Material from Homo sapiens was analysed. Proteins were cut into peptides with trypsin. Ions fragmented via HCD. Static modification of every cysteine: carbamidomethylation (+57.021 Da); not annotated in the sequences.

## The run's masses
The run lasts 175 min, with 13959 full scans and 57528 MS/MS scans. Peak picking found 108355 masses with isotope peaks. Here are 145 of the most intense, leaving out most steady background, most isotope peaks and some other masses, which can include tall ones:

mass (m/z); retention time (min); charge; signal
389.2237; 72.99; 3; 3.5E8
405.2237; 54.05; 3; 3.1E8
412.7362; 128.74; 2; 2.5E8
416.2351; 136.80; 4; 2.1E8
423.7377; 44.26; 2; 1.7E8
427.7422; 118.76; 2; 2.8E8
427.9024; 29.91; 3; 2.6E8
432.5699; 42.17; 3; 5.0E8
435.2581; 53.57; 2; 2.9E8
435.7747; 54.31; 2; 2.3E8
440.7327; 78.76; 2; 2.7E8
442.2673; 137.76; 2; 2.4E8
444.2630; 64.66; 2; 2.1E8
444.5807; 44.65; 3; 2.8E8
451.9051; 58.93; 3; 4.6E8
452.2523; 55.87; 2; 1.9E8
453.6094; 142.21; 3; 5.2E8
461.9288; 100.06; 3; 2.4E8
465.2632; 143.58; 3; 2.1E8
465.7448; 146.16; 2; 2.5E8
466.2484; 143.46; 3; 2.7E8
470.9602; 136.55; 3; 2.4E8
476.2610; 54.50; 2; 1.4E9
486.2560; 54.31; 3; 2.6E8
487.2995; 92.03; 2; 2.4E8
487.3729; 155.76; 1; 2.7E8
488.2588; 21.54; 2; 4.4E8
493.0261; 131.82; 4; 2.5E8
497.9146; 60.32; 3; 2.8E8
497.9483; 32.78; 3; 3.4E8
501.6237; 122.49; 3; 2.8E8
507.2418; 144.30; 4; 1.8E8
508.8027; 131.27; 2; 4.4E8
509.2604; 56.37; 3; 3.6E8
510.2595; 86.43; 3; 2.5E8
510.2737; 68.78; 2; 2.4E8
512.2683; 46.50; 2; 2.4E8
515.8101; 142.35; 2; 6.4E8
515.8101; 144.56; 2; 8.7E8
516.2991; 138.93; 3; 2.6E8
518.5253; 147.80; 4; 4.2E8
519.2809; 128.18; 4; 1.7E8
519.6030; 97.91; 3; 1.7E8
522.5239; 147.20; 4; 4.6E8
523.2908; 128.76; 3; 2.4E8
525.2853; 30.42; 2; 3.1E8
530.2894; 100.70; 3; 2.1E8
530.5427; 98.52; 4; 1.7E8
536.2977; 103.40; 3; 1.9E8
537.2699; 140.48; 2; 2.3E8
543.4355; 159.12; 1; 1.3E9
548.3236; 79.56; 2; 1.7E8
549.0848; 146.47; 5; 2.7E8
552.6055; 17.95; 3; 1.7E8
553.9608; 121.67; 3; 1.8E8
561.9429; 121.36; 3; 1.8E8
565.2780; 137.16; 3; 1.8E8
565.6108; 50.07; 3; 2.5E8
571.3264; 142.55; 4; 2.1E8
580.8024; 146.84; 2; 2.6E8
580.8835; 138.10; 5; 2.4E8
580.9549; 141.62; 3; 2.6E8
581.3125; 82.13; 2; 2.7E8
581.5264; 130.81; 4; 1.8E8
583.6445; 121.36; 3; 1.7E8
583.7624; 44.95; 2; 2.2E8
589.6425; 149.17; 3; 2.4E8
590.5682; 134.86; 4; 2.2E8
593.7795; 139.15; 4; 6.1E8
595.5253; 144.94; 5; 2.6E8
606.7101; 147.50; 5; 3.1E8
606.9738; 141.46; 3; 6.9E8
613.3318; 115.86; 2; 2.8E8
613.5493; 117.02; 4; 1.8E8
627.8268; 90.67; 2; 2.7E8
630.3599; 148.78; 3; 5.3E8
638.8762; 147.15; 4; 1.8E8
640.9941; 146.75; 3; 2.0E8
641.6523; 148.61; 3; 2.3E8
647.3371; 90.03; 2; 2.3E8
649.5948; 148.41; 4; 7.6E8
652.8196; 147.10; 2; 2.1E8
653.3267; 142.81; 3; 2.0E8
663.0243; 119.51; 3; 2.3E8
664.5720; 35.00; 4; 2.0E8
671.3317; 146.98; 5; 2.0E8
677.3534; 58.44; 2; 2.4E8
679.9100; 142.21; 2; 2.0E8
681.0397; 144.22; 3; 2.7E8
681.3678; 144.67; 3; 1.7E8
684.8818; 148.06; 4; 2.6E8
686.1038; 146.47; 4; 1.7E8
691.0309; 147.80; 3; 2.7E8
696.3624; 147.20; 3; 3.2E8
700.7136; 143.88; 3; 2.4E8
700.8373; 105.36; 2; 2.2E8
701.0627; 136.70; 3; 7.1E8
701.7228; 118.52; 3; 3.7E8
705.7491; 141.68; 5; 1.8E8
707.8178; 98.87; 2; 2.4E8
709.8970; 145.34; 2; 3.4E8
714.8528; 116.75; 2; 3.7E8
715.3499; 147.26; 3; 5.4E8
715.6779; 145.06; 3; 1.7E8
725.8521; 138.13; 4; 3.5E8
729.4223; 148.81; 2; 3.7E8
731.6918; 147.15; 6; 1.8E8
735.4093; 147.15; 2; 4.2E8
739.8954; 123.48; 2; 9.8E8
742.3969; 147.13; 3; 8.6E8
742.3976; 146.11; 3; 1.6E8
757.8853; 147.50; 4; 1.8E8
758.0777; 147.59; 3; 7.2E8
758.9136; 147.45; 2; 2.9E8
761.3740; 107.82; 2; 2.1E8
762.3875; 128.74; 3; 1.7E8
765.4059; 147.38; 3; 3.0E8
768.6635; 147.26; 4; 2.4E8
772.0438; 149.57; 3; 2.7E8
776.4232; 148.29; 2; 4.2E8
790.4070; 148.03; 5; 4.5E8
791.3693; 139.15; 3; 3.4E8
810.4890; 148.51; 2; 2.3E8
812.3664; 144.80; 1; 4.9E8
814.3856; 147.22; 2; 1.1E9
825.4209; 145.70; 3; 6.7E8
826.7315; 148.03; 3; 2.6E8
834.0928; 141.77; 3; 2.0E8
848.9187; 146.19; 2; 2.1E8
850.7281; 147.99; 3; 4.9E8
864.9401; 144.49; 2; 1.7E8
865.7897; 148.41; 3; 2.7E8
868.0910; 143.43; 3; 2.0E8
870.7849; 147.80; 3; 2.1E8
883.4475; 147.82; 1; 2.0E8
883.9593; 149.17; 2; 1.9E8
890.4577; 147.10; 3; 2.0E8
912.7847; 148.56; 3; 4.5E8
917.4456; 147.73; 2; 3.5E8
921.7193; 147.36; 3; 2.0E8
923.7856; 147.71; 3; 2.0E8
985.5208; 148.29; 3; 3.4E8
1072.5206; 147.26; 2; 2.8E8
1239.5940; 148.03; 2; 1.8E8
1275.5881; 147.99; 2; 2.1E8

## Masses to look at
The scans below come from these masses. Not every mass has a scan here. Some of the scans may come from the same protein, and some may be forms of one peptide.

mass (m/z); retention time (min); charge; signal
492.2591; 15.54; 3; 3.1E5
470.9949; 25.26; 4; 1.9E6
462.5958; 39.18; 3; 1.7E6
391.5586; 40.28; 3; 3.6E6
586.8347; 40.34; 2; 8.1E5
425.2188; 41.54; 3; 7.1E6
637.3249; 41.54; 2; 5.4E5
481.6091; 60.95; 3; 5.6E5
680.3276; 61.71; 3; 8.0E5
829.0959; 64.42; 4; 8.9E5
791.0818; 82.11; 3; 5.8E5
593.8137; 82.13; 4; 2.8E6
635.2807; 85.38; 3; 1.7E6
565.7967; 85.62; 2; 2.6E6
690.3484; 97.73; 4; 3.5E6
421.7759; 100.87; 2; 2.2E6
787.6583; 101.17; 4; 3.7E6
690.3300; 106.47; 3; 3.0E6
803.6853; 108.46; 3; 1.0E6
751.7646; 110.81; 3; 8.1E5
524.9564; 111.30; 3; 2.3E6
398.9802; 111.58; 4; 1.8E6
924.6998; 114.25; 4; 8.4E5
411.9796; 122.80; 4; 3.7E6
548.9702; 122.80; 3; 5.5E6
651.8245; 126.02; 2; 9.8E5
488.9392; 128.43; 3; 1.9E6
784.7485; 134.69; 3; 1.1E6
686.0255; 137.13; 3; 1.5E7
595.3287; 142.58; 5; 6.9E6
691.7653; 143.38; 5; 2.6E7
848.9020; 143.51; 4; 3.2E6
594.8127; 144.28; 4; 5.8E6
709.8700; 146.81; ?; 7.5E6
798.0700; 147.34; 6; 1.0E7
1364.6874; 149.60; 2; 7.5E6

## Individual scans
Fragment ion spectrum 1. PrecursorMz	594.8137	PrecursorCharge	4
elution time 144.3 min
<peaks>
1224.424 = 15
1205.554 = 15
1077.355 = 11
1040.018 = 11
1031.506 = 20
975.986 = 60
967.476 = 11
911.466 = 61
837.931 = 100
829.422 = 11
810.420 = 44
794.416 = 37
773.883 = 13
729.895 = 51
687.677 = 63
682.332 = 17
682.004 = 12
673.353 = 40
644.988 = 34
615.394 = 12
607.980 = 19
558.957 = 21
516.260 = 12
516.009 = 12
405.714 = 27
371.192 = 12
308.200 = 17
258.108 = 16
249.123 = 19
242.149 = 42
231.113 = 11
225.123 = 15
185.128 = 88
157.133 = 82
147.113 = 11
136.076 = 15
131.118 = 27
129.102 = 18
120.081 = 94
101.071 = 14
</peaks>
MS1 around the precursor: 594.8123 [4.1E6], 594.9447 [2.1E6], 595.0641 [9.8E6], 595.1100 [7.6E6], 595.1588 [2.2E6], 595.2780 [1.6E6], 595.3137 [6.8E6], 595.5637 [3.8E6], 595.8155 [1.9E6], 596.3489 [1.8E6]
Interpreted peaks: y1 at 147.11; y5 at 615.39; y5++ at 308.20; y11++ at 673.35; y12++ at 729.90; y13++ at 794.42; y14++ at 837.93; y14+++ at 558.96; y15++ at 911.47; y15+++ at 607.98; y16++ at 975.99; y17++ at 1040.02; b2 at 185.13; y1-H2O at 129.10; y14-NH3++ at 829.42; y16-NH3++ at 967.48; y17-NH3++ at 1031.51; a2 at 157.13; int. LQ at 242.15; int. QE at 258.11; int. LQE at 371.19; imm. Q at 101.07; imm. F at 120.08
Likeliest peptide: LALQEFSELNERMAELRAQK (99%)
Source protein: Serine/threonine-protein kinase MRCK beta (CDC42BPB, Q9Y5S2)

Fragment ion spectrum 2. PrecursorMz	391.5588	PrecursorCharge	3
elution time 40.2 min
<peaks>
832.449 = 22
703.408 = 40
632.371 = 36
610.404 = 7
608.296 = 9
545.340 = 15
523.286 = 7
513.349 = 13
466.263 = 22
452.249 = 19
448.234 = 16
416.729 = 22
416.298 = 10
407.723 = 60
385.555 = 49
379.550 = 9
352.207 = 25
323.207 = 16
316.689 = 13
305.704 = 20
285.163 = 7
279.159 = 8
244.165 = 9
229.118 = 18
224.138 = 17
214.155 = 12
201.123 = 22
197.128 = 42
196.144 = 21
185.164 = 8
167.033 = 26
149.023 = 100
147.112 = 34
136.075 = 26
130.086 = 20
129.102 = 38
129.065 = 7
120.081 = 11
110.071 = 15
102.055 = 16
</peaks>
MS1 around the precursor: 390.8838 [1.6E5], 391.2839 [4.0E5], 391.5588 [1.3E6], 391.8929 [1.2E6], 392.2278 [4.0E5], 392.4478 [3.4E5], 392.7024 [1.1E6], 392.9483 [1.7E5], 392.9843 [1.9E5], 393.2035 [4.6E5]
Interpreted peaks: y1 at 147.11; y3 at 416.30; y4 at 545.34; y5 at 632.37; y5++ at 316.69; y6 at 703.41; y6++ at 352.21; y7 at 832.45; y7++ at 416.73; y8++ at 466.26; y1-H2O at 129.10; y1-NH3 at 130.09; y7-H2O++ at 407.72; b2-H2O at 224.14; b3-H2O at 323.21; b4-H2O at 452.25; b5-H2O at 523.29; b8-H2O++ at 448.23; a2 at 214.16; p-H2O+++ at 385.56; int. VE-CO at 201.12; int. VE at 229.12; imm. E at 102.06
Likeliest peptide: QLVEASERLK (99%)
Source protein: Serine/threonine-protein kinase MRCK beta (CDC42BPB, Q9Y5S2)

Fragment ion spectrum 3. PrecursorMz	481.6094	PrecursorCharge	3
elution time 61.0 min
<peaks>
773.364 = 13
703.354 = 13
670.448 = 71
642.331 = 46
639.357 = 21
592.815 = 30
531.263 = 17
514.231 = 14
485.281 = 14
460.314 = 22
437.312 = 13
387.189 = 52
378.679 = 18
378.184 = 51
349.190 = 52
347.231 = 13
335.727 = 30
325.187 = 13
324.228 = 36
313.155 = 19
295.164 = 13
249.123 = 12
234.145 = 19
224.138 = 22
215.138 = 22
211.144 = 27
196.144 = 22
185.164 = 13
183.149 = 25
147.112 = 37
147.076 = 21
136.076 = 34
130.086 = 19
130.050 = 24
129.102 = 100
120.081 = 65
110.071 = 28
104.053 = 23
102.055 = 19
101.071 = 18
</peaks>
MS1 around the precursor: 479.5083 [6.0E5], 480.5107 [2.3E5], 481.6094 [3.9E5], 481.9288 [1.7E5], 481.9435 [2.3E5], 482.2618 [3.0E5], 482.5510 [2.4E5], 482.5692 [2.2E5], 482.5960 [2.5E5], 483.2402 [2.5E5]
Interpreted peaks: y1 at 147.11; y2 at 234.15; y3 at 347.23; y4 at 460.31; y6 at 670.45; y6++ at 335.73; b5 at 514.23; b6 at 642.33; b7 at 773.36; b7++ at 387.19; y1-H2O at 129.10; y1-NH3 at 130.09; b6-NH3++ at 313.16; b7-H2O++ at 378.18; b7-NH3++ at 378.68; int. PIL at 324.23; int. PILI at 437.31; imm. E at 102.06; imm. M at 104.05
Likeliest peptide: GGRENKMPILISK (99%)
Source protein: Alpha-1-syntrophin (SNTA1, Q13424)

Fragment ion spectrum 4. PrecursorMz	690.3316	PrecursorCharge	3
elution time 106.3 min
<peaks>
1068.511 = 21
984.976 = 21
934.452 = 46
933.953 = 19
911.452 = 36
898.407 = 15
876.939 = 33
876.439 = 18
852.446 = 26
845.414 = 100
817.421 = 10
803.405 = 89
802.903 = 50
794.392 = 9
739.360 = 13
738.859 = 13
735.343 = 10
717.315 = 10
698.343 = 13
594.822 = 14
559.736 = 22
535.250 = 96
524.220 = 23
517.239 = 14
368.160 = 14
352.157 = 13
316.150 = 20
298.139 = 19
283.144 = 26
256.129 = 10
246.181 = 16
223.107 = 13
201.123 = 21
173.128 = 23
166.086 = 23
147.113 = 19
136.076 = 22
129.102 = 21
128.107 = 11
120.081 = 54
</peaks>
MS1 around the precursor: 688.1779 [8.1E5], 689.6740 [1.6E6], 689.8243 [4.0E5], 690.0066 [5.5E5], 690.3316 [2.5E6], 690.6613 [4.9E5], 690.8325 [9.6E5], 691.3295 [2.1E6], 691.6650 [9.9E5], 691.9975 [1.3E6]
Interpreted peaks: y1 at 147.11; y7 at 852.45; b5++ at 352.16; b9++ at 524.22; b10++ at 559.74; b13++ at 717.32; y1-H2O at 129.10; imm. F at 120.08; imm. Y at 136.08
Likeliest peptide: RYHMDASGEAVSETLQFK (90%)
Source protein: SURP and G-patch domain-containing protein 2 (SUGP2, Q8IX01)

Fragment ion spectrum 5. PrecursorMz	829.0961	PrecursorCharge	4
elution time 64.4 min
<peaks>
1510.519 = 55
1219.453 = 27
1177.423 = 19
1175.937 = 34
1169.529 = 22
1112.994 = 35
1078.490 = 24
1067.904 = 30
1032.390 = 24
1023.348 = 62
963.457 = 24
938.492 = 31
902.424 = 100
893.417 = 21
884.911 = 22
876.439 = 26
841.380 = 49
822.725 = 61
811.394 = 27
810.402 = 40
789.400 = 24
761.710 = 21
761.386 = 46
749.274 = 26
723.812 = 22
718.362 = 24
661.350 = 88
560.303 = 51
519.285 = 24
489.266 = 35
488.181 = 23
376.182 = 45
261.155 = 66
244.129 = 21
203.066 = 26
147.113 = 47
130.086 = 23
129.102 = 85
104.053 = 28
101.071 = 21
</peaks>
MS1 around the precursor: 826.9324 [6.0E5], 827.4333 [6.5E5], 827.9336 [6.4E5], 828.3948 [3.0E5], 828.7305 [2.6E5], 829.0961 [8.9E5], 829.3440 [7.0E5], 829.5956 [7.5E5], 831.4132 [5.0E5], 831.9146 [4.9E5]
Interpreted peaks: y1 at 147.11; y2 at 261.16; y3 at 376.18; y4 at 489.27; y5 at 560.30; y6 at 661.35; y7 at 789.40; y8 at 876.44; y10 at 1078.49; y18++ at 902.42; b2 at 244.13; b7 at 749.27; b10 at 1023.35; b12 at 1177.42; b15 at 1510.52; b21++ at 1032.39; b22++ at 1067.90; b24++ at 1175.94; b25++ at 1219.45; y1-H2O at 129.10; y1-NH3 at 130.09; y18-H2O++ at 893.42; int. DS at 203.07; int. PGMSD at 488.18; imm. Q at 101.07; imm. M at 104.05
Likeliest peptide: KDDGDSMCGGPGMSDPRAGGDATDSSQTALDNK (99%)
Source protein: CLIP-associating protein 2 (CLASP2, O75122)

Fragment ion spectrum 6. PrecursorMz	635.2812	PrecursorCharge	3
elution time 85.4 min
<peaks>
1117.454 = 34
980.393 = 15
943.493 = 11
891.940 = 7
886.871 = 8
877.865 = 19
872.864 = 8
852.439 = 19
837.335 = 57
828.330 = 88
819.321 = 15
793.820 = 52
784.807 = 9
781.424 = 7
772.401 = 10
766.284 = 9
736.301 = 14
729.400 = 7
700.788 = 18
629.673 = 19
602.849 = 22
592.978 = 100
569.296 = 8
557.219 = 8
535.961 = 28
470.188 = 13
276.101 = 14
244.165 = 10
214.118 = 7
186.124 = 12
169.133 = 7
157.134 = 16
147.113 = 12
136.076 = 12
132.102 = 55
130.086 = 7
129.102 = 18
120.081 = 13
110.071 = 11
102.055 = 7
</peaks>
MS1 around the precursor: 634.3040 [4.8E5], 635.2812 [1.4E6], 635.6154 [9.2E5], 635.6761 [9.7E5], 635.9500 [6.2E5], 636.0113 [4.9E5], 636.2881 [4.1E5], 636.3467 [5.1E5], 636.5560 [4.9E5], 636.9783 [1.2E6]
Interpreted peaks: y1 at 132.10; b8 at 980.39; b9 at 1117.45; b12++ at 700.79; b13++ at 736.30; b14++ at 793.82; b15++ at 837.34; b16++ at 886.87; b14-H2O++ at 784.81; b15-H2O++ at 828.33; b16-H2O++ at 877.87; a1 at 102.06; int. PGEAD at 470.19; int. PGEADS at 557.22; imm. H at 110.07; imm. Y at 136.08
Likeliest peptide: ESRDYDVDHPGEADSVL (90%)
Source protein: SURP and G-patch domain-containing protein 2 (SUGP2, Q8IX01)

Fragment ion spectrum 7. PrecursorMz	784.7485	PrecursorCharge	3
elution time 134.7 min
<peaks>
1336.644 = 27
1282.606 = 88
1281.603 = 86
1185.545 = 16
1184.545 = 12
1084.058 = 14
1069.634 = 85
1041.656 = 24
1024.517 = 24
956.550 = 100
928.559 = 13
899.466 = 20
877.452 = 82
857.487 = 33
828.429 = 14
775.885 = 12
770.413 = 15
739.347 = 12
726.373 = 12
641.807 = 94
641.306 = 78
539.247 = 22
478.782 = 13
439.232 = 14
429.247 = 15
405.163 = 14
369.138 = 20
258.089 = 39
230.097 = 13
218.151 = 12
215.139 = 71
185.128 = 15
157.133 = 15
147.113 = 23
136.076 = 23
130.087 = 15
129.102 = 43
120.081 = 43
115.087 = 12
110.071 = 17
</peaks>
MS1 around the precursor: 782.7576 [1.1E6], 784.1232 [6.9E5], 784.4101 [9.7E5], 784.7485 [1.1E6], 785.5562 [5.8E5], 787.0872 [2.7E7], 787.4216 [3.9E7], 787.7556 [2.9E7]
Interpreted peaks: y1 at 147.11; y7 at 877.45; y7++ at 439.23; y8 at 1024.52; y9 at 1184.55; y10 at 1281.60; y10++ at 641.31; b2 at 185.13; b9 at 857.49; b9++ at 429.25; b10 at 956.55; b10++ at 478.78; b11 at 1069.63; y1-H2O at 129.10; y1-NH3 at 130.09; a2 at 157.13; a10 at 928.56; int. PC-CO at 230.10; int. PC at 258.09; imm. F at 120.08; imm. Y at 136.08; y10++ isotope at 641.81; y9 isotope at 1185.55; y10 isotope at 1282.61
Likeliest peptide: IASASRVTAVIPCFPYARQDK as its M+2 isotope (90%)
Source protein: Ribose-phosphate pyrophosphokinase 3 (PRPS1L1, P21108) (or a close relative)

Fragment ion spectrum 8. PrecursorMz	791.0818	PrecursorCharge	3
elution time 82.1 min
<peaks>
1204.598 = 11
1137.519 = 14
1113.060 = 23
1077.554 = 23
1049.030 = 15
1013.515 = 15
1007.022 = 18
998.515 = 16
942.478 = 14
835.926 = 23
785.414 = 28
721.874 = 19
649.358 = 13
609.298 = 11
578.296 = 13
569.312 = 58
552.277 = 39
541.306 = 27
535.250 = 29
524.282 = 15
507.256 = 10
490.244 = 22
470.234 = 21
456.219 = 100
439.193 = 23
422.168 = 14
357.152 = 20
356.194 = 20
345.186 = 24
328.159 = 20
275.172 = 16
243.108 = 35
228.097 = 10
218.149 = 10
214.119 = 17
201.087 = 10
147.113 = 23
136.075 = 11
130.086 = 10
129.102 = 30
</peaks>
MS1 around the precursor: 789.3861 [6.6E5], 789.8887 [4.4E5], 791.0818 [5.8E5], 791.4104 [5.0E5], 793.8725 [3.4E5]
Interpreted peaks: y1 at 147.11; y2 at 218.15; y3 at 275.17; y20++ at 1007.02; b14++ at 721.87; b16++ at 835.93; b18++ at 942.48; b20++ at 1013.52; b21++ at 1049.03; b22++ at 1077.55; b23++ at 1113.06; y1-H2O at 129.10; y1-NH3 at 130.09; y20-NH3++ at 998.52; b3-H2O at 228.10; p-NH3+++ at 785.41; int. AAA at 214.12; int. NAAA at 328.16; int. VNAA at 356.19
Likeliest peptide: ASSLPGSLQRSRSDIDVNAAAGAK (90%)
Source protein: CLIP-associating protein 2 (CLASP2, O75122)

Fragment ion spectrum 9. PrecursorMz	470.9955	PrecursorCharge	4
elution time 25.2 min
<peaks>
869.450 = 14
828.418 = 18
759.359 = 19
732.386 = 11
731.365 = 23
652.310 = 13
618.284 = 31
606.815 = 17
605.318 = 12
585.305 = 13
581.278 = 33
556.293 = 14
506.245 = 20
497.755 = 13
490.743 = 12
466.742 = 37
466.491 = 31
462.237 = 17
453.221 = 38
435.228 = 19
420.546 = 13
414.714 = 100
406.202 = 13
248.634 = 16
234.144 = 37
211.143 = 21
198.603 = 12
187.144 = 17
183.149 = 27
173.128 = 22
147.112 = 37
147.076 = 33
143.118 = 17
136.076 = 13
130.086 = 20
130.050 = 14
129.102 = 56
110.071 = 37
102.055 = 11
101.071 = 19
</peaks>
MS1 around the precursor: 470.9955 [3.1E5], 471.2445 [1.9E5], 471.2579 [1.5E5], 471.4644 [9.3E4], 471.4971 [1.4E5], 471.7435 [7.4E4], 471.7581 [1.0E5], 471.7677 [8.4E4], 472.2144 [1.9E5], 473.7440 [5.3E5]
Interpreted peaks: y1 at 147.11; y2 at 234.14; y6 at 732.39; y7 at 869.45; y7++ at 435.23; y9++ at 556.29; y10++ at 606.82; y1-H2O at 129.10; y1-NH3 at 130.09; y8-H2O++ at 490.74; b4-NH3++ at 198.60; b5-NH3 at 453.22; b7-NH3 at 581.28; b8-NH3 at 652.31; b11-H2O++ at 497.76; b15-NH3++ at 759.36; a1 at 101.07; p-H2O++++ at 466.49; p-NH3++++ at 466.74; imm. E at 102.06; imm. H at 110.07
Likeliest peptide: QGGR[+14.0157]GAGATLEHQQEISK (35%)
Source protein: Serine/threonine-protein kinase MRCK beta (CDC42BPB, Q9Y5S2), if the peptide is right

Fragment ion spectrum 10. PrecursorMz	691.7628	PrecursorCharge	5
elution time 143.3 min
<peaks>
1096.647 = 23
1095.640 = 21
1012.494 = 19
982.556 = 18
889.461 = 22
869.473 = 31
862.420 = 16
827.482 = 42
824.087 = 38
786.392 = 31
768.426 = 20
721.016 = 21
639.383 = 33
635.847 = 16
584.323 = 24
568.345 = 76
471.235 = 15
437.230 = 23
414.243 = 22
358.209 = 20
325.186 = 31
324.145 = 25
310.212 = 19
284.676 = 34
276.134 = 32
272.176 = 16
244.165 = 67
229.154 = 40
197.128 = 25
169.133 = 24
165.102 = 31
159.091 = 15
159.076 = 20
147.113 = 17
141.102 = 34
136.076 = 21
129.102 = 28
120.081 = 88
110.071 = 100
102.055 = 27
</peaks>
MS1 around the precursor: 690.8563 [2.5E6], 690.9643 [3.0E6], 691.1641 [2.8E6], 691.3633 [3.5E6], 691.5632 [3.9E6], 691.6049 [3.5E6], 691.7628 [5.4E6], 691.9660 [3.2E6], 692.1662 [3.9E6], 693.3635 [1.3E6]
Interpreted peaks: y1 at 147.11; y2 at 244.17; y3 at 358.21; b3 at 437.23; y1-H2O at 129.10; y12-H2O++ at 639.38; a2 at 272.18; int. PVL at 310.21; int. LNP at 325.19; imm. E at 102.06; imm. H at 110.07; imm. F at 120.08; imm. Y at 136.08; imm. W at 159.09
Likeliest peptide: IWHHTFYNELRVAPEEHPVLLTEATLNPK (60%)
Source protein: POTE ankyrin domain family member F (POTEF, A5A3E0), if the peptide is right

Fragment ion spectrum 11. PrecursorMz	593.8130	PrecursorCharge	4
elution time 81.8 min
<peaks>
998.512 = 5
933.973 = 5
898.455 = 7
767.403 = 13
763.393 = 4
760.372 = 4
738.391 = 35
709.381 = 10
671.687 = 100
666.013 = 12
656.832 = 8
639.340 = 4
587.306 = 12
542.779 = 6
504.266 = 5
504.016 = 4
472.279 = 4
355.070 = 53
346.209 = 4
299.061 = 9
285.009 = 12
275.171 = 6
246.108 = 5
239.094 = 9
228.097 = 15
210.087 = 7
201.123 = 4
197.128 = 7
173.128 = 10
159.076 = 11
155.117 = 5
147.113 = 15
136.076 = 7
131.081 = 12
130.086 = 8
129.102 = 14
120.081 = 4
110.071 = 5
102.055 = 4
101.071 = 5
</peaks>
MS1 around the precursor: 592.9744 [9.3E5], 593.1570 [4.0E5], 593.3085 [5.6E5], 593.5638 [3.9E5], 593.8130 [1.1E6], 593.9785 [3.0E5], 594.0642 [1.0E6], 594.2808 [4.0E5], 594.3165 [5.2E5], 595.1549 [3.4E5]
Interpreted peaks: y1 at 147.11; y3 at 275.17; y4 at 346.21; y19+++ at 639.34; y20+++ at 671.69; y21+++ at 709.38; y22+++ at 738.39; y23+++ at 767.40; b2 at 159.08; b3 at 246.11; y1-H2O at 129.10; y1-NH3 at 130.09; y2-NH3 at 201.12; y20-NH3++ at 998.51; b3-H2O at 228.10; b18-NH3++ at 933.97; a2 at 131.08; imm. Q at 101.07
Likeliest peptide: ASSLPGSLQRSRSDIDVNAAAGAK as its M+1 isotope (90%)
Source protein: CLIP-associating protein 2 (CLASP2, O75122)

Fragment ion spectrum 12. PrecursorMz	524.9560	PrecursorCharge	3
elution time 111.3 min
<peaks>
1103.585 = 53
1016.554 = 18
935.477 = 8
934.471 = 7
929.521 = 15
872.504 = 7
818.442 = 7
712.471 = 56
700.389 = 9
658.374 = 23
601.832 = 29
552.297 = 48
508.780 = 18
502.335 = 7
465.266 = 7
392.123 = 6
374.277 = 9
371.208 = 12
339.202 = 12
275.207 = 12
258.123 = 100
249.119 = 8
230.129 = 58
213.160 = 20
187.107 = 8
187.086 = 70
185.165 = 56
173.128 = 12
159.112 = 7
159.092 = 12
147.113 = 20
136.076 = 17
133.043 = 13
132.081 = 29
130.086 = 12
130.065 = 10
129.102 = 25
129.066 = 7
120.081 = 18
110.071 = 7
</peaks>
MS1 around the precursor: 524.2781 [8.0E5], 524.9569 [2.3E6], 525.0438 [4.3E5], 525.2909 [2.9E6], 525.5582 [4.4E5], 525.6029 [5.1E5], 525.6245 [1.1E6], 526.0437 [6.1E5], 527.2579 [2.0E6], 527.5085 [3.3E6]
Interpreted peaks: y1 at 147.11; y2 at 275.21; y3 at 374.28; y4 at 502.34; y6 at 712.47; y7 at 872.50; y8 at 929.52; y8++ at 465.27; y9 at 1016.55; y9++ at 508.78; y10 at 1103.59; y10++ at 552.30; y11++ at 601.83; y12++ at 658.37; b2 at 258.12; b3 at 371.21; y1-H2O at 129.10; y1-NH3 at 130.09; a2 at 230.13; int. VS-CO at 159.11; int. LV-CO at 185.17; int. VS at 187.11; int. LV at 213.16; int. PLQ at 339.20; int. SSGC at 392.12; imm. C(cam) at 133.04; imm. W at 159.09
Likeliest peptide: AWLVSSGCPLQVKK (99%)
Source protein: SURP and G-patch domain-containing protein 2 (SUGP2, Q8IX01)

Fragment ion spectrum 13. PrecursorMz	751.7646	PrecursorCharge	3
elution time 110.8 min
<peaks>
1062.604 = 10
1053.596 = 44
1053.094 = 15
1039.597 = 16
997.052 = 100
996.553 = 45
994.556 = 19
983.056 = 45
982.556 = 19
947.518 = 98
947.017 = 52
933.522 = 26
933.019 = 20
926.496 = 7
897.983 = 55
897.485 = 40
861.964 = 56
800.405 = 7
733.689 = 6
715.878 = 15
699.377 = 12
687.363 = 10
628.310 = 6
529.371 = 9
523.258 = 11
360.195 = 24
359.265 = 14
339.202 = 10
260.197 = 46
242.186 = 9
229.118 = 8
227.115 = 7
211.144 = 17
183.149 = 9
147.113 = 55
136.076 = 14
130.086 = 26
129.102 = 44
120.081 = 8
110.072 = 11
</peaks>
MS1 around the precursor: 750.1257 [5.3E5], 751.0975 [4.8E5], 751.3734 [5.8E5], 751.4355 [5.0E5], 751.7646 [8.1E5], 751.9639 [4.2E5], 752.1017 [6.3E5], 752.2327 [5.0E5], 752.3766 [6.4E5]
Interpreted peaks: y1 at 147.11; y2 at 260.20; y3 at 359.27; y5 at 529.37; b7 at 699.38; b9 at 926.50; b16++ at 861.96; b17++ at 897.49; b18++ at 947.02; b19++ at 996.55; b20++ at 1053.09; y1-H2O at 129.10; y1-NH3 at 130.09; y2-H2O at 242.19; b2-NH3 at 227.12; b17++ isotope at 897.98; b18++ isotope at 947.52; b19++ isotope at 997.05; b20++ isotope at 1053.60
Likeliest peptide: SRVVAGEVQVQRLQGDAVVLK as its M+2 isotope (90%)
Source protein: Immunoglobulin superfamily member 8 (IGSF8, Q969P0)

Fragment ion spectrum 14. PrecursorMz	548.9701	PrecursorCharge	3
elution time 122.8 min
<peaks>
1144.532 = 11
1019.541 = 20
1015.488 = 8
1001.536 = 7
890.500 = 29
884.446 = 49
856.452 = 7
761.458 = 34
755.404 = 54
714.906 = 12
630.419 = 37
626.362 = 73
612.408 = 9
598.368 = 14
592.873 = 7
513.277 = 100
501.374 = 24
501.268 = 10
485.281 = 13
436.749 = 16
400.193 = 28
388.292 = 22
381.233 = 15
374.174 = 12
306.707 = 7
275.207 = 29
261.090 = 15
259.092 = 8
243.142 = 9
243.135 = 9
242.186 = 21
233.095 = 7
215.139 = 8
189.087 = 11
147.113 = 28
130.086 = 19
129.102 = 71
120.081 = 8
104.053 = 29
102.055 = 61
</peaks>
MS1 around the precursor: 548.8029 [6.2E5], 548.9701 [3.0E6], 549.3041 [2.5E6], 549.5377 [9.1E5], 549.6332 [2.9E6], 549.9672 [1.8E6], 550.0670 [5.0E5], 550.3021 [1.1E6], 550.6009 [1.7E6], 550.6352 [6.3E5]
Interpreted peaks: y1 at 147.11; y2 at 275.21; y3 at 388.29; y4 at 501.37; y5 at 630.42; y6 at 761.46; y6++ at 381.23; y7 at 890.50; y8 at 1019.54; b3 at 400.19; b4 at 513.28; b5 at 626.36; b6 at 755.40; b7 at 884.45; b8 at 1015.49; b9 at 1144.53; y1-H2O at 129.10; y1-NH3 at 130.09; y5-H2O at 612.41; y5-H2O++ at 306.71; y7-H2O++ at 436.75; y8-H2O at 1001.54; y8-H2O++ at 501.27; a4 at 485.28; a5 at 598.37; a7 at 856.45; int. EL-CO at 215.14; int. EM-CO at 233.10; int. LK at 242.19; int. EL at 243.14; int. EE at 259.09; int. EM at 261.09; int. MEI at 374.17; imm. E at 102.06; imm. M at 104.05
Likeliest peptide: NRELLEEMEILKK (99%)
Source protein: Serine/threonine-protein kinase MRCK beta (CDC42BPB, Q9Y5S2)

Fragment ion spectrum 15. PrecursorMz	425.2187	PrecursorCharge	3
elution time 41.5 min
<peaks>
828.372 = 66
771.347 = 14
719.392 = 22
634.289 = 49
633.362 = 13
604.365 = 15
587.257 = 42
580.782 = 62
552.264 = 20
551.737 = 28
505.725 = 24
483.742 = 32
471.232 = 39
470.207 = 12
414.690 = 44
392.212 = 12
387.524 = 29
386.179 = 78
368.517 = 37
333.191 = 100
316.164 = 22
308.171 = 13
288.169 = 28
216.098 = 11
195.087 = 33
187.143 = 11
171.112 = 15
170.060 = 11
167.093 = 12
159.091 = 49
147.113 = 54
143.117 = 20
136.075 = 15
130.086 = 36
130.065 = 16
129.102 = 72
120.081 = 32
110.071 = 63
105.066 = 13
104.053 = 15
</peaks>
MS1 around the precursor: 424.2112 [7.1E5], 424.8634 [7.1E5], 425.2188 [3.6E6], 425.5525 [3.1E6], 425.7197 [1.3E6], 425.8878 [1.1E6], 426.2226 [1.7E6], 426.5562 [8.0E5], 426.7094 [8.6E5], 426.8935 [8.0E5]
Interpreted peaks: y1 at 147.11; y2 at 333.19; y7++ at 483.74; y8+++ at 368.52; y9++ at 580.78; y9+++ at 387.52; b2 at 171.11; b3 at 308.17; b8++ at 471.23; y1-H2O at 129.10; y1-NH3 at 130.09; y2-NH3 at 316.16; y3-NH3++ at 216.10; a2 at 143.12; int. GH-CO at 167.09; int. GH at 195.09; imm. H at 110.07; imm. F at 120.08; imm. W at 159.09
Likeliest peptide: LGHFRSQDWK (99%)
Source protein: SURP and G-patch domain-containing protein 2 (SUGP2, Q8IX01)

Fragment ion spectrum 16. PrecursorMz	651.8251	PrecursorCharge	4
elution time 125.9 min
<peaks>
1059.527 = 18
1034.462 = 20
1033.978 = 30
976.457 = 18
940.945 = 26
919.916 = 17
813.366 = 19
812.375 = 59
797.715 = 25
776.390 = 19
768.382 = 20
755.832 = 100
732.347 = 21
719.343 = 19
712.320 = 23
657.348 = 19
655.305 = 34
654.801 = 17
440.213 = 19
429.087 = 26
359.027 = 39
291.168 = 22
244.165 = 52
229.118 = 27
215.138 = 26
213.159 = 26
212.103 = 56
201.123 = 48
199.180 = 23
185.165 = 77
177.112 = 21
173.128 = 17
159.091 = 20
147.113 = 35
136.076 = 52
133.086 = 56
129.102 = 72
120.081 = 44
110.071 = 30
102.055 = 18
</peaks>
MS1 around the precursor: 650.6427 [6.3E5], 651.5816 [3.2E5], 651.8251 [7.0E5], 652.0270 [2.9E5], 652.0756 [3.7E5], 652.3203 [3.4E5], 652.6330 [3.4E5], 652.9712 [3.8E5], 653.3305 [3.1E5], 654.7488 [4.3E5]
Interpreted peaks: y1 at 147.11; y3 at 291.17; y12++ at 654.80; y13++ at 712.32; y14++ at 755.83; y15++ at 812.38; y18++ at 940.95; y19++ at 976.46; y20++ at 1033.98; y23+++ at 797.72; b2 at 213.16; y1-H2O at 129.10; a2 at 185.17; int. PNID at 440.21; imm. E at 102.06; y12++ isotope at 655.31
Likeliest peptide: IVPNIDAGSIISDTERSDDGKESGK as its M+1 isotope (90%)
Source protein: Neurobeachin (NBEA, Q8NFP9)

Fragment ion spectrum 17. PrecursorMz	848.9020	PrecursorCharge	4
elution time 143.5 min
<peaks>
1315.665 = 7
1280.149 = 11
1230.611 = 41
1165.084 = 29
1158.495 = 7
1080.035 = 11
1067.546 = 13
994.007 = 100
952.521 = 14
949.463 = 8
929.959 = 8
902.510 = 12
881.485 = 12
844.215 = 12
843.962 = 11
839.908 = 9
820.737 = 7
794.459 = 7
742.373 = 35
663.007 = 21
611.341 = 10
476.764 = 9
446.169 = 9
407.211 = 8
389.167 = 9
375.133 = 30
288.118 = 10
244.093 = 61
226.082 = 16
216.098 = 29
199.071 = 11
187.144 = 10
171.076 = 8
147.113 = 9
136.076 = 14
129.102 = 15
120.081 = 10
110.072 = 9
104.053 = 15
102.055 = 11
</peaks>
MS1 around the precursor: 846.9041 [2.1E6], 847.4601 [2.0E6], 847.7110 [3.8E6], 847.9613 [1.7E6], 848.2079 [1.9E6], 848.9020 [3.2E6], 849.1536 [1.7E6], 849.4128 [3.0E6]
Interpreted peaks: y1 at 147.11; y6 at 794.46; y7 at 881.49; y8 at 952.52; y8++ at 476.76; y9 at 1067.55; y10 at 1230.61; y17++ at 994.01; y17+++ at 663.01; y19++ at 1080.04; y21++ at 1165.08; y22+++ at 820.74; y23++ at 1280.15; y24++ at 1315.67; y26+++ at 949.46; b2 at 244.09; b3 at 375.13; b4 at 446.17; y1-H2O at 129.10; b2-H2O at 226.08; a2 at 216.10; int. SEA at 288.12; int. ATSE at 389.17; imm. E at 102.06; imm. M at 104.05; imm. Y at 136.08
Likeliest peptide: NEMATSEAVMGLGDPRSTMLAYDASSIQYRK (99%)
Source protein: Gamma-aminobutyric acid receptor subunit beta-2 (GABRB2, P47870)

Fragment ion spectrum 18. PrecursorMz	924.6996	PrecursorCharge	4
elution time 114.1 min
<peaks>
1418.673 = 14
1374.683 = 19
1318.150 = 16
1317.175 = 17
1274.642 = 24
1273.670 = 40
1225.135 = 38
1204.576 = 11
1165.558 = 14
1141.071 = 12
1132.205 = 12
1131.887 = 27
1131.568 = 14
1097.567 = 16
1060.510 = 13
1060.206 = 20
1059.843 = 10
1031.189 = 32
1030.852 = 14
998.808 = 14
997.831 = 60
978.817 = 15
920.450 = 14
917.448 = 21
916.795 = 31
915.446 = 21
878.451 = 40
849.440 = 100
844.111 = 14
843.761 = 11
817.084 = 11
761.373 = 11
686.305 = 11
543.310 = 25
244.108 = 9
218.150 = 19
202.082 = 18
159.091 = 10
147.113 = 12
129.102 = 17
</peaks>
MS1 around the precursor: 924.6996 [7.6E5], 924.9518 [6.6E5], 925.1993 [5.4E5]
Interpreted peaks: y1 at 147.11; y2 at 218.15; y20++ at 1097.57; y21++ at 1141.07; y23++ at 1225.14; y23+++ at 817.08; y24++ at 1273.67; y24+++ at 849.44; y25++ at 1317.18; y25+++ at 878.45; y26++ at 1374.68; y26+++ at 916.80; y27+++ at 978.82; y28+++ at 997.83; y29+++ at 1030.85; y30+++ at 1059.84; y33+++ at 1131.57; b2 at 202.08; y1-H2O at 129.10; b8-H2O at 686.31; int. GW at 244.11; imm. W at 159.09; y29+++ isotope at 1031.19
Likeliest peptide: NSTGGTSVGWDSPPASPLQRQPSSPGPTPRNFSEAK as its M+1 isotope (90%)
Source protein: Alpha-1-syntrophin (SNTA1, Q13424)

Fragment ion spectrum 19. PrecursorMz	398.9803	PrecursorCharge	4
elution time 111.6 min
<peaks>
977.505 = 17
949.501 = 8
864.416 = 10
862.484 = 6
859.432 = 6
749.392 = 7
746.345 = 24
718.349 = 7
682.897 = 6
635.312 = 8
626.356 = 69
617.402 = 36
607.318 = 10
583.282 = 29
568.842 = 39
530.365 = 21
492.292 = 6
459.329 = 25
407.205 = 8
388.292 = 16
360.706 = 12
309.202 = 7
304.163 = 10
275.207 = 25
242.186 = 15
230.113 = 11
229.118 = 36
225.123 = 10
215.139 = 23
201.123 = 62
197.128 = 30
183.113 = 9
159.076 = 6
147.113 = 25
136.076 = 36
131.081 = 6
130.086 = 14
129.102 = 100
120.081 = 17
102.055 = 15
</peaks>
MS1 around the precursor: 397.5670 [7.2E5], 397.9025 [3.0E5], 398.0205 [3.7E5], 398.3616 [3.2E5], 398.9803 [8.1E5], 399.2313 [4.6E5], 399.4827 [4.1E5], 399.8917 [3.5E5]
Interpreted peaks: y1 at 147.11; y2 at 275.21; y3 at 388.29; y4 at 459.33; y5 at 530.37; y6 at 617.40; y6++ at 309.20; y10++ at 568.84; y11++ at 626.36; y12++ at 682.90; b2 at 229.12; y1-H2O at 129.10; y1-NH3 at 130.09; a2 at 201.12; int. SA-CO at 131.08; int. SA at 159.08; int. SAA at 230.11; int. LK at 242.19; int. SRY at 407.21; imm. E at 102.06; imm. Y at 136.08
Likeliest peptide: VELDSRYLSAALKK (99%)
Source protein: BAR/IMD domain-containing adapter protein 2 (BAIAP2, Q9UQB8)

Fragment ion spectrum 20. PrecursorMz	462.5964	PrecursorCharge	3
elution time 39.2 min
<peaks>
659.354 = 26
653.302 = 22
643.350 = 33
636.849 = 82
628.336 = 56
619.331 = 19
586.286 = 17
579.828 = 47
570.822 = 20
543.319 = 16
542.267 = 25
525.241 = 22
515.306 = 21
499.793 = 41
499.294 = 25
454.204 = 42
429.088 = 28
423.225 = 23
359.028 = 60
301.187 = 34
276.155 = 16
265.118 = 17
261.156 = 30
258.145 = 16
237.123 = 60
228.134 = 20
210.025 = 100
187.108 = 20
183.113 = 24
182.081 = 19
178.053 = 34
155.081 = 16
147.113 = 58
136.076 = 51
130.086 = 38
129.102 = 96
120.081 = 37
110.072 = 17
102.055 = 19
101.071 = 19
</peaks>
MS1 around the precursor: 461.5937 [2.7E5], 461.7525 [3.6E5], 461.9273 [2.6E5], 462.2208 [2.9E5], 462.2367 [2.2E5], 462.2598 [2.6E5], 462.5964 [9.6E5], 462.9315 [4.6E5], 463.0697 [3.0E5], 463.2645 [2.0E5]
Interpreted peaks: y1 at 147.11; y2 at 261.16; y8++ at 515.31; y9++ at 579.83; y10++ at 636.85; b2 at 228.13; y1-H2O at 129.10; y1-NH3 at 130.09; y9-H2O++ at 570.82; y10-NH3++ at 628.34; imm. E at 102.06
Likeliest peptide: LNEEIERLKNK (99%)
Source protein: Serine/threonine-protein kinase MRCK beta (CDC42BPB, Q9Y5S2)

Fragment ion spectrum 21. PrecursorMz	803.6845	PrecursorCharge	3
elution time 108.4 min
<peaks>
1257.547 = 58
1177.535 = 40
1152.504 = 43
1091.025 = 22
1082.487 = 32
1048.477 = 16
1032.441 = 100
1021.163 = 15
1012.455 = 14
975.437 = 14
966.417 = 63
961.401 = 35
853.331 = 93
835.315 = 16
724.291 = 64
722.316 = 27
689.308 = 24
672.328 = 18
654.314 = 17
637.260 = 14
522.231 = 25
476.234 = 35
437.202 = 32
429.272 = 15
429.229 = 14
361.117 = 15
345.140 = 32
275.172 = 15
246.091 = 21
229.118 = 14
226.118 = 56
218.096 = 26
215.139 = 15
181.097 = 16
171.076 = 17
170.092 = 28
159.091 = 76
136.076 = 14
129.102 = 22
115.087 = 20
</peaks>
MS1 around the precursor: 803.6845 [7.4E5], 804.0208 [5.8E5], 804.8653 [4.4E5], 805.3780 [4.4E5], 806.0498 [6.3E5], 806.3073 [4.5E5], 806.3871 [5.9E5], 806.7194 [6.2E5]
Interpreted peaks: y2 at 275.17; y4 at 522.23; y5 at 637.26; y6 at 724.29; y7 at 853.33; y8 at 966.42; y9 at 1152.50; y11++ at 689.31; y16++ at 975.44; y18++ at 1082.49; b2 at 246.09; b3 at 361.12; b8 at 961.40; b9 at 1032.44; b11 at 1257.55; b12++ at 722.32; y1-H2O at 129.10; y7-H2O at 835.32; a2 at 218.10; int. PQ at 226.12; imm. W at 159.09
Likeliest peptide: NMDVSREEAPQWLESDSCQK (99%)
Source protein: WD repeat and FYVE domain-containing protein 1 (WDFY1, Q8IWB7)

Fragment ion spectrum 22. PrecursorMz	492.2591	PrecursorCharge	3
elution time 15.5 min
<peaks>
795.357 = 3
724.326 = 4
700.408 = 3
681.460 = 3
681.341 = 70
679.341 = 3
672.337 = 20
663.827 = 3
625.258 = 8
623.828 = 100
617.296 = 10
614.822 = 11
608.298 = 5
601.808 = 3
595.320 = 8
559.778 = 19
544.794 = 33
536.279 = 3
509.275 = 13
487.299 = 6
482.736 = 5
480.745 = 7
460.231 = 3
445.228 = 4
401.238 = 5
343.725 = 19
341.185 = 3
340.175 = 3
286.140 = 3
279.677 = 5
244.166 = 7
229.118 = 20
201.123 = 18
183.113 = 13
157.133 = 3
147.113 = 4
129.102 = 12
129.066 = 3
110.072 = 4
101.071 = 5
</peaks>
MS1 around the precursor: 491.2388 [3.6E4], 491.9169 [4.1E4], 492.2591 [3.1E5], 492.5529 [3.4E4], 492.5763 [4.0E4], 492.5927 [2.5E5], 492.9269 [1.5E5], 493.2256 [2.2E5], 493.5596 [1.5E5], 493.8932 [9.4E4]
Interpreted peaks: y1 at 147.11; y6++ at 343.73; y7++ at 401.24; y9++ at 509.28; y10++ at 544.79; y11++ at 595.32; y12++ at 623.83; y13++ at 681.34; b2 at 229.12; b3 at 286.14; y1-H2O at 129.10; y10-NH3++ at 536.28; y12-H2O++ at 614.82; y13-H2O++ at 672.34; a2 at 201.12
Likeliest peptide: LDGTASEDGRVRAK (99%)
Source protein: CLIP-associating protein 2 (CLASP2, O75122)

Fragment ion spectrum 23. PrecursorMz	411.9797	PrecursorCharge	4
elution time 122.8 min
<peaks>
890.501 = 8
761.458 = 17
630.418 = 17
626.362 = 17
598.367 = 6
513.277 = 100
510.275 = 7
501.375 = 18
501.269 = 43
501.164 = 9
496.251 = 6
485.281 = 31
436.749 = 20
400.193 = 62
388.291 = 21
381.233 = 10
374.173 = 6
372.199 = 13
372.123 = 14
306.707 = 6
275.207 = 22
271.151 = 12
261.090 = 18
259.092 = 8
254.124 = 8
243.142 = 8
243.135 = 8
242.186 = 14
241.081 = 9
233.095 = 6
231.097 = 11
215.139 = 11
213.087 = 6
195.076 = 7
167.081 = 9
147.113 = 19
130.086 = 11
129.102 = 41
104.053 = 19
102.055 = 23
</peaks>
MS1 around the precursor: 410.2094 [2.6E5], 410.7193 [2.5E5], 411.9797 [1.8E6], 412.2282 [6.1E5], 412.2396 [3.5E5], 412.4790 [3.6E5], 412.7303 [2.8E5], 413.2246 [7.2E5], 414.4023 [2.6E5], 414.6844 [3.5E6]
Same neutral mass as scan 14, in a different charge state and at about the same time. The peaks in common include that scan's y1, y2, y3, y4, y5, y6, y6++ and y7.
Interpreted peaks: y1 at 147.11; y2 at 275.21; y3 at 388.29; y4 at 501.38; y5 at 630.42; y6 at 761.46; y6++ at 381.23; y7 at 890.50; y8++ at 510.28; b2 at 271.15; b3 at 400.19; b4 at 513.28; b5 at 626.36; y1-H2O at 129.10; y1-NH3 at 130.09; y5-H2O++ at 306.71; y7-H2O++ at 436.75; y8-H2O++ at 501.27; b2-NH3 at 254.12; b4-NH3 at 496.25; a3 at 372.20; a4 at 485.28; a5 at 598.37; int. EL-CO at 215.14; int. EE-CO at 231.10; int. EM-CO at 233.10; int. EE-H2O at 241.08; int. LK at 242.19; int. EL at 243.14; int. EE at 259.09; int. EM at 261.09; int. MEI at 374.17; imm. E at 102.06; imm. M at 104.05
Likeliest peptide: NRELLEEMEILKK (99%)
Source protein: Serine/threonine-protein kinase MRCK beta (CDC42BPB, Q9Y5S2)

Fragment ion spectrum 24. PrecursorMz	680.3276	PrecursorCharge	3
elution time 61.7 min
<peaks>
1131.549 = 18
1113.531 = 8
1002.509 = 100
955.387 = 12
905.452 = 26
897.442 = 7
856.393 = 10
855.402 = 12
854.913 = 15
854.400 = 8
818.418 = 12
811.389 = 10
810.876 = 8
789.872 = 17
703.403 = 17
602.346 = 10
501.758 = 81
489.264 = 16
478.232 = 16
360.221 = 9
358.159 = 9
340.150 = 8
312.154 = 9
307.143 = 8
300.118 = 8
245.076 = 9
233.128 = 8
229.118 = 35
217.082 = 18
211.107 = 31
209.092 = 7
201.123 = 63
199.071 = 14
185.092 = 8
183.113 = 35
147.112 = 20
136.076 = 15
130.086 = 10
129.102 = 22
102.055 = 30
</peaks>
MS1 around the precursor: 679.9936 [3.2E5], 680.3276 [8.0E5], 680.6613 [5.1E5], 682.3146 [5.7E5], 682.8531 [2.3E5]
Interpreted peaks: y1 at 147.11; y2 at 307.14; y8 at 955.39; y15++ at 897.44; b2 at 245.08; y1-H2O at 129.10; y1-NH3 at 130.09; a2 at 217.08; imm. E at 102.06; imm. Y at 136.08
Likeliest peptide: DEEKQRALLGYADNQCK as its M+1 isotope (85%)
Source protein: Glyoxalase domain-containing protein 4 (GLOD4, Q9HC38)

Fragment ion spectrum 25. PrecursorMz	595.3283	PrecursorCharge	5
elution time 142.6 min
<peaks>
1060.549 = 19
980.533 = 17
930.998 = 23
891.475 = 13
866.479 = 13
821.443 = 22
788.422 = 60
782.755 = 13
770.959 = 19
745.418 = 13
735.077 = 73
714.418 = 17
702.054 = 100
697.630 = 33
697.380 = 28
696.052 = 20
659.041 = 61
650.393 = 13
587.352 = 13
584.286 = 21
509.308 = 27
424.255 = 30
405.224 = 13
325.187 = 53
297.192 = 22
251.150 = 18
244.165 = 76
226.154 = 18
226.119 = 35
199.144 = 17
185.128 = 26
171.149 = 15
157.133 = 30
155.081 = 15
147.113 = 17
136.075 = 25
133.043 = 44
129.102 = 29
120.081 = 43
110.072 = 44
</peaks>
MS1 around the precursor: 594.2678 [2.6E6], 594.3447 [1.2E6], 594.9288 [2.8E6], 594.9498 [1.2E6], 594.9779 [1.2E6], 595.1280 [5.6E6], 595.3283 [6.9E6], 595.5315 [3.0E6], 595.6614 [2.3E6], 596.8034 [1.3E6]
Interpreted peaks: y1 at 147.11; y2 at 244.17; y5++ at 297.19; y18+++ at 659.04; y19+++ at 702.05; y20+++ at 735.08; y21+++ at 788.42; y22+++ at 821.44; b2 at 185.13; b6 at 509.31; y1-H2O at 129.10; y2-H2O at 226.15; y12-H2O++ at 650.39; a2 at 157.13; int. PG at 155.08; int. VV-CO at 171.15; int. VV at 199.14; int. APG at 226.12; int. IH at 251.15; int. PGAV at 325.19; int. PGAVV at 424.26; int. PGAVVC at 584.29; imm. H at 110.07; imm. C(cam) at 133.04
Likeliest peptide: IAPGAVVCVESEIRGDVTIGPRTVIHPK as its M+2 isotope (90%)
Source protein: Dynactin subunit 6 (DCTN6, O00399)

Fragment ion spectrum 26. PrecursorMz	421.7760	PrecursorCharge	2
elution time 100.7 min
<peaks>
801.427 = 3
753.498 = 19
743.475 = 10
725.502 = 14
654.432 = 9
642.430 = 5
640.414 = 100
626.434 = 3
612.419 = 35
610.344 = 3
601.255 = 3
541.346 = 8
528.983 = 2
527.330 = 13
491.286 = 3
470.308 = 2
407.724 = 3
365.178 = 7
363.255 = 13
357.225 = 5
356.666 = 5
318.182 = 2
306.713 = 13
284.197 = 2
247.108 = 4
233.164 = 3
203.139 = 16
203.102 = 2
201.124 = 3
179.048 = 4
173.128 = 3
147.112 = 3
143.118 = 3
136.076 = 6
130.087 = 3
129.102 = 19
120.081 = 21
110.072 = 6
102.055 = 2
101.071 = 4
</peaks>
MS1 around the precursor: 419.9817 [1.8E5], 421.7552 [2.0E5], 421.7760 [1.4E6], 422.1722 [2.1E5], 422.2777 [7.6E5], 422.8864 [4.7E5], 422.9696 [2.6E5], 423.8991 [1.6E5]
Interpreted peaks: y2 at 203.14; y6 at 642.43; y7 at 743.48; b2 at 201.12; b3 at 357.23; b4 at 470.31; b5 at 527.33; b6 at 640.41; b7 at 753.50; a2 at 173.13; a6 at 612.42; a7 at 725.50; int. LGL at 284.20
Likeliest peptide: VTRLGLLA (99%)
Source protein: Alpha-1-syntrophin (SNTA1, Q13424)

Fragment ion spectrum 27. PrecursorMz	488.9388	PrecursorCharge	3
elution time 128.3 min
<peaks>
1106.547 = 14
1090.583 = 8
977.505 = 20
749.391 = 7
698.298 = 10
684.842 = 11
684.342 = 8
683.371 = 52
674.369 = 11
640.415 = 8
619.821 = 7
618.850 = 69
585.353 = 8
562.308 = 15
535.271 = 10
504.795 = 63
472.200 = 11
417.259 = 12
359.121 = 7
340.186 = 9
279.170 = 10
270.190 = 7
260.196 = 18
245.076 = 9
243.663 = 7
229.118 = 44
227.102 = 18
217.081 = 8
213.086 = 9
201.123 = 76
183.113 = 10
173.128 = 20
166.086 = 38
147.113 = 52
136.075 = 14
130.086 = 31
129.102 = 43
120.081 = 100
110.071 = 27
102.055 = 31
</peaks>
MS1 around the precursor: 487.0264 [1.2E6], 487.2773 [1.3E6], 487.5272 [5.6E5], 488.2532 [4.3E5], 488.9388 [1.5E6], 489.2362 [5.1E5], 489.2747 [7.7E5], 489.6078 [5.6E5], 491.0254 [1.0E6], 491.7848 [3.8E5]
Compared with scan 19, this peptide measures about 128.10 Da lighter. The peaks in common include that scan's b2 and y1. Moved by the same mass, divided by the ion's charge: scan 19's y3 to 260.20 (y2 here), y10++ to 504.80 (y9++ here), y11++ to 562.31 (y10++ here), y12++ to 618.85 (y11++ here).
Interpreted peaks: y1 at 147.11; y2 at 260.20; y9++ at 504.80; y10++ at 562.31; y11++ at 618.85; y12++ at 683.37; b2 at 229.12; y1-H2O at 129.10; y1-NH3 at 130.09; y12-H2O++ at 674.37; a2 at 201.12; imm. E at 102.06; imm. Y at 136.08
Likeliest peptide: VELDSRYLSAALK (99%)
Source protein: BAR/IMD domain-containing adapter protein 2 (BAIAP2, Q9UQB8)

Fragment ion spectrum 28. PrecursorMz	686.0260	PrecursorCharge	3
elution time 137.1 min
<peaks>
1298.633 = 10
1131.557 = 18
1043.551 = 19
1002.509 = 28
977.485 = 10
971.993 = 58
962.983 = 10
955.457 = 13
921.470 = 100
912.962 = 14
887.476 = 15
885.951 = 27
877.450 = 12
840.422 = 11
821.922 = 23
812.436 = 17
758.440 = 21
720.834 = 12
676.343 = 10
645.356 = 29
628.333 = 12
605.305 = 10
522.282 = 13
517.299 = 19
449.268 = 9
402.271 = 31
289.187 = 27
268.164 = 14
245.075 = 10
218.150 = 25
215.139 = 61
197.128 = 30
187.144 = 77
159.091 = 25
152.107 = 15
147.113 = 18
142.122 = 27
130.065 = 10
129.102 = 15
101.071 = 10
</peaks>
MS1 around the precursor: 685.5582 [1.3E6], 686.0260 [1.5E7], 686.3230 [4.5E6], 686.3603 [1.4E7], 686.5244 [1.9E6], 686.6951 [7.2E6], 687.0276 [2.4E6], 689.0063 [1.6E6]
Interpreted peaks: y1 at 147.11; y2 at 218.15; y3 at 289.19; y4 at 402.27; y5 at 517.30; y6 at 645.36; y7 at 758.44; y8 at 887.48; y9 at 1002.51; y10 at 1131.56; y14++ at 821.92; y15++ at 885.95; y16++ at 921.47; y17++ at 971.99; b2 at 215.14; b7 at 812.44; b11 at 1298.63; y1-H2O at 129.10; y6-NH3 at 628.33; y16-NH3++ at 912.96; y17-H2O++ at 962.98; b2-H2O at 197.13; b3-H2O at 268.16; a2 at 187.14; int. ED at 245.08; imm. Q at 101.07
Likeliest peptide: LTAQNRQLEDELQDLAAK (99%)
Source protein: Serine/threonine-protein kinase MRCK beta (CDC42BPB, Q9Y5S2)

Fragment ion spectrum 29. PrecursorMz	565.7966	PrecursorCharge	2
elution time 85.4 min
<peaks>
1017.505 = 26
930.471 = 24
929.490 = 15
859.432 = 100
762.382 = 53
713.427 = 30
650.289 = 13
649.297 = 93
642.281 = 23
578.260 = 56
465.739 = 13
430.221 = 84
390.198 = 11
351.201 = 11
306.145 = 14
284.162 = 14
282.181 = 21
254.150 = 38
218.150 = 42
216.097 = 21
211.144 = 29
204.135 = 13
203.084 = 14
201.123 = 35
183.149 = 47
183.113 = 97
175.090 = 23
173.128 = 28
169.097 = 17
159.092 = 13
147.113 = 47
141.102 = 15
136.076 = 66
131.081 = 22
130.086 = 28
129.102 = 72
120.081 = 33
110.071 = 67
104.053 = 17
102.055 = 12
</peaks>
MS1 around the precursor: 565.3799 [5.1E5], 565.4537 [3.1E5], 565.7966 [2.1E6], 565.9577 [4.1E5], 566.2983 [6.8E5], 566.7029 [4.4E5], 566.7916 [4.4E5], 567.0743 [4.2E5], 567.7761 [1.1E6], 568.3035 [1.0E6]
Interpreted peaks: y1 at 147.11; y2 at 218.15; y4 at 390.20; y6 at 578.26; y7 at 649.30; y8 at 762.38; y9 at 859.43; y9++ at 430.22; y10 at 930.47; y10++ at 465.74; y11 at 1017.51; b2 at 201.12; y1-H2O at 129.10; y1-NH3 at 130.09; b2-H2O at 183.11; b3-H2O at 254.15; b4-H2O at 351.20; a2 at 173.13; int. AP-CO at 141.10; int. AP at 169.10; int. PL-CO at 183.15; int. PL at 211.14; int. APL at 282.18; imm. M at 104.05
Likeliest peptide: LSAPLAGMGN[+0.9840]AK (98%)
Source protein: CLIP-associating protein 2 (CLASP2, O75122)

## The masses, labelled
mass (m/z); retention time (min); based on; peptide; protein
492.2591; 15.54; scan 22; LDGTASEDGRVRAK; CLASP2
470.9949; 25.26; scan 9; QGGR[+14.0157]GAGATLEHQQEISK (only a guess); CDC42BPB, if the peptide is right
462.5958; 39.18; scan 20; LNEEIERLKNK; CDC42BPB
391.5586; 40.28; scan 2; QLVEASERLK; CDC42BPB
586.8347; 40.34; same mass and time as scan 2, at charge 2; QLVEASERLK; CDC42BPB
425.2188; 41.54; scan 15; LGHFRSQDWK; SUGP2
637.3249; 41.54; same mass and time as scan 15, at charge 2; LGHFRSQDWK; SUGP2
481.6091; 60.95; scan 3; GGRENKMPILISK; SNTA1
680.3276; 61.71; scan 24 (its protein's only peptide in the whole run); DEEKQRALLGYADNQCK as its M+1 isotope; GLOD4 (rests on one peptide)
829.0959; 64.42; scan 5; KDDGDSMCGGPGMSDPRAGGDATDSSQTALDNK; CLASP2
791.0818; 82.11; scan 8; ASSLPGSLQRSRSDIDVNAAAGAK; CLASP2
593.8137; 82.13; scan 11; ASSLPGSLQRSRSDIDVNAAAGAK as its M+1 isotope; CLASP2
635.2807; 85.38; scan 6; ESRDYDVDHPGEADSVL; SUGP2
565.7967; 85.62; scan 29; LSAPLAGMGN[+0.9840]AK; CLASP2
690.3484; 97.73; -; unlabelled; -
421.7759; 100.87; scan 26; VTRLGLLA; SNTA1
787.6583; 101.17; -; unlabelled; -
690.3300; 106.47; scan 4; RYHMDASGEAVSETLQFK; SUGP2
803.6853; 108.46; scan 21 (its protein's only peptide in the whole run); NMDVSREEAPQWLESDSCQK; WDFY1 (rests on one peptide)
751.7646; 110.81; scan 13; SRVVAGEVQVQRLQGDAVVLK as its M+2 isotope; IGSF8
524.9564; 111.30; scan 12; AWLVSSGCPLQVKK; SUGP2
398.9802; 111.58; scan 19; VELDSRYLSAALKK; BAIAP2
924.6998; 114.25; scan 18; NSTGGTSVGWDSPPASPLQRQPSSPGPTPRNFSEAK as its M+1 isotope; SNTA1
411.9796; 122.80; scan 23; NRELLEEMEILKK; CDC42BPB
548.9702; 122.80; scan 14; NRELLEEMEILKK; CDC42BPB
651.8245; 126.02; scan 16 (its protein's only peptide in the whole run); IVPNIDAGSIISDTERSDDGKESGK as its M+1 isotope; NBEA (rests on one peptide)
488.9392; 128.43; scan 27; VELDSRYLSAALK; BAIAP2
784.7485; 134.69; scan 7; IASASRVTAVIPCFPYARQDK as its M+2 isotope; PRPS1L1 (or a close relative)
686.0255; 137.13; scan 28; LTAQNRQLEDELQDLAAK; CDC42BPB
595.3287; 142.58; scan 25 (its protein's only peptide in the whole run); IAPGAVVCVESEIRGDVTIGPRTVIHPK as its M+2 isotope; DCTN6 (rests on one peptide)
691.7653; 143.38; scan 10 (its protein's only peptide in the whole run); IWHHTFYNELRVAPEEHPVLLTEATLNPK (uncertain); POTEF, if the peptide is right (rests on one peptide)
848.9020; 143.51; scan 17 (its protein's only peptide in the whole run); NEMATSEAVMGLGDPRSTMLAYDASSIQYRK; GABRB2 (rests on one peptide)
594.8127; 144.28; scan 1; LALQEFSELNERMAELRAQK; CDC42BPB
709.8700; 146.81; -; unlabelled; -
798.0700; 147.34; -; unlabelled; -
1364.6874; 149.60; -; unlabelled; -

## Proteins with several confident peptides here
- Scans 1, 2, 14, 20, 23 and 28: 5 peptides of Serine/threonine-protein kinase MRCK beta (CDC42BPB, Q9Y5S2). These scans cover residues 490-500, 548-557, 572-591, 790-807 and 918-930 of its 1711 residues. Scan 9 may belong here too.
- Scans 3, 18 and 26: 3 peptides of Alpha-1-syntrophin (SNTA1, Q13424). These scans cover residues 104-116, 178-213 and 498-505 of its 505 residues.
- Scans 4, 6, 12 and 15: 4 peptides of SURP and G-patch domain-containing protein 2 (SUGP2, Q8IX01). These scans cover residues 21-38, 128-137, 187-203 and 533-546 of its 1082 residues.
- Scans 5, 8, 11, 22 and 29: 4 peptides of CLIP-associating protein 2 (CLASP2, O75122). These scans cover residues 358-381, 415-440 and 969-1001 of its 1294 residues.
- Scans 19 and 27: 2 peptides of BAR/IMD domain-containing adapter protein 2 (BAIAP2, Q9UQB8). These scans cover residues 109-122 of its 552 residues.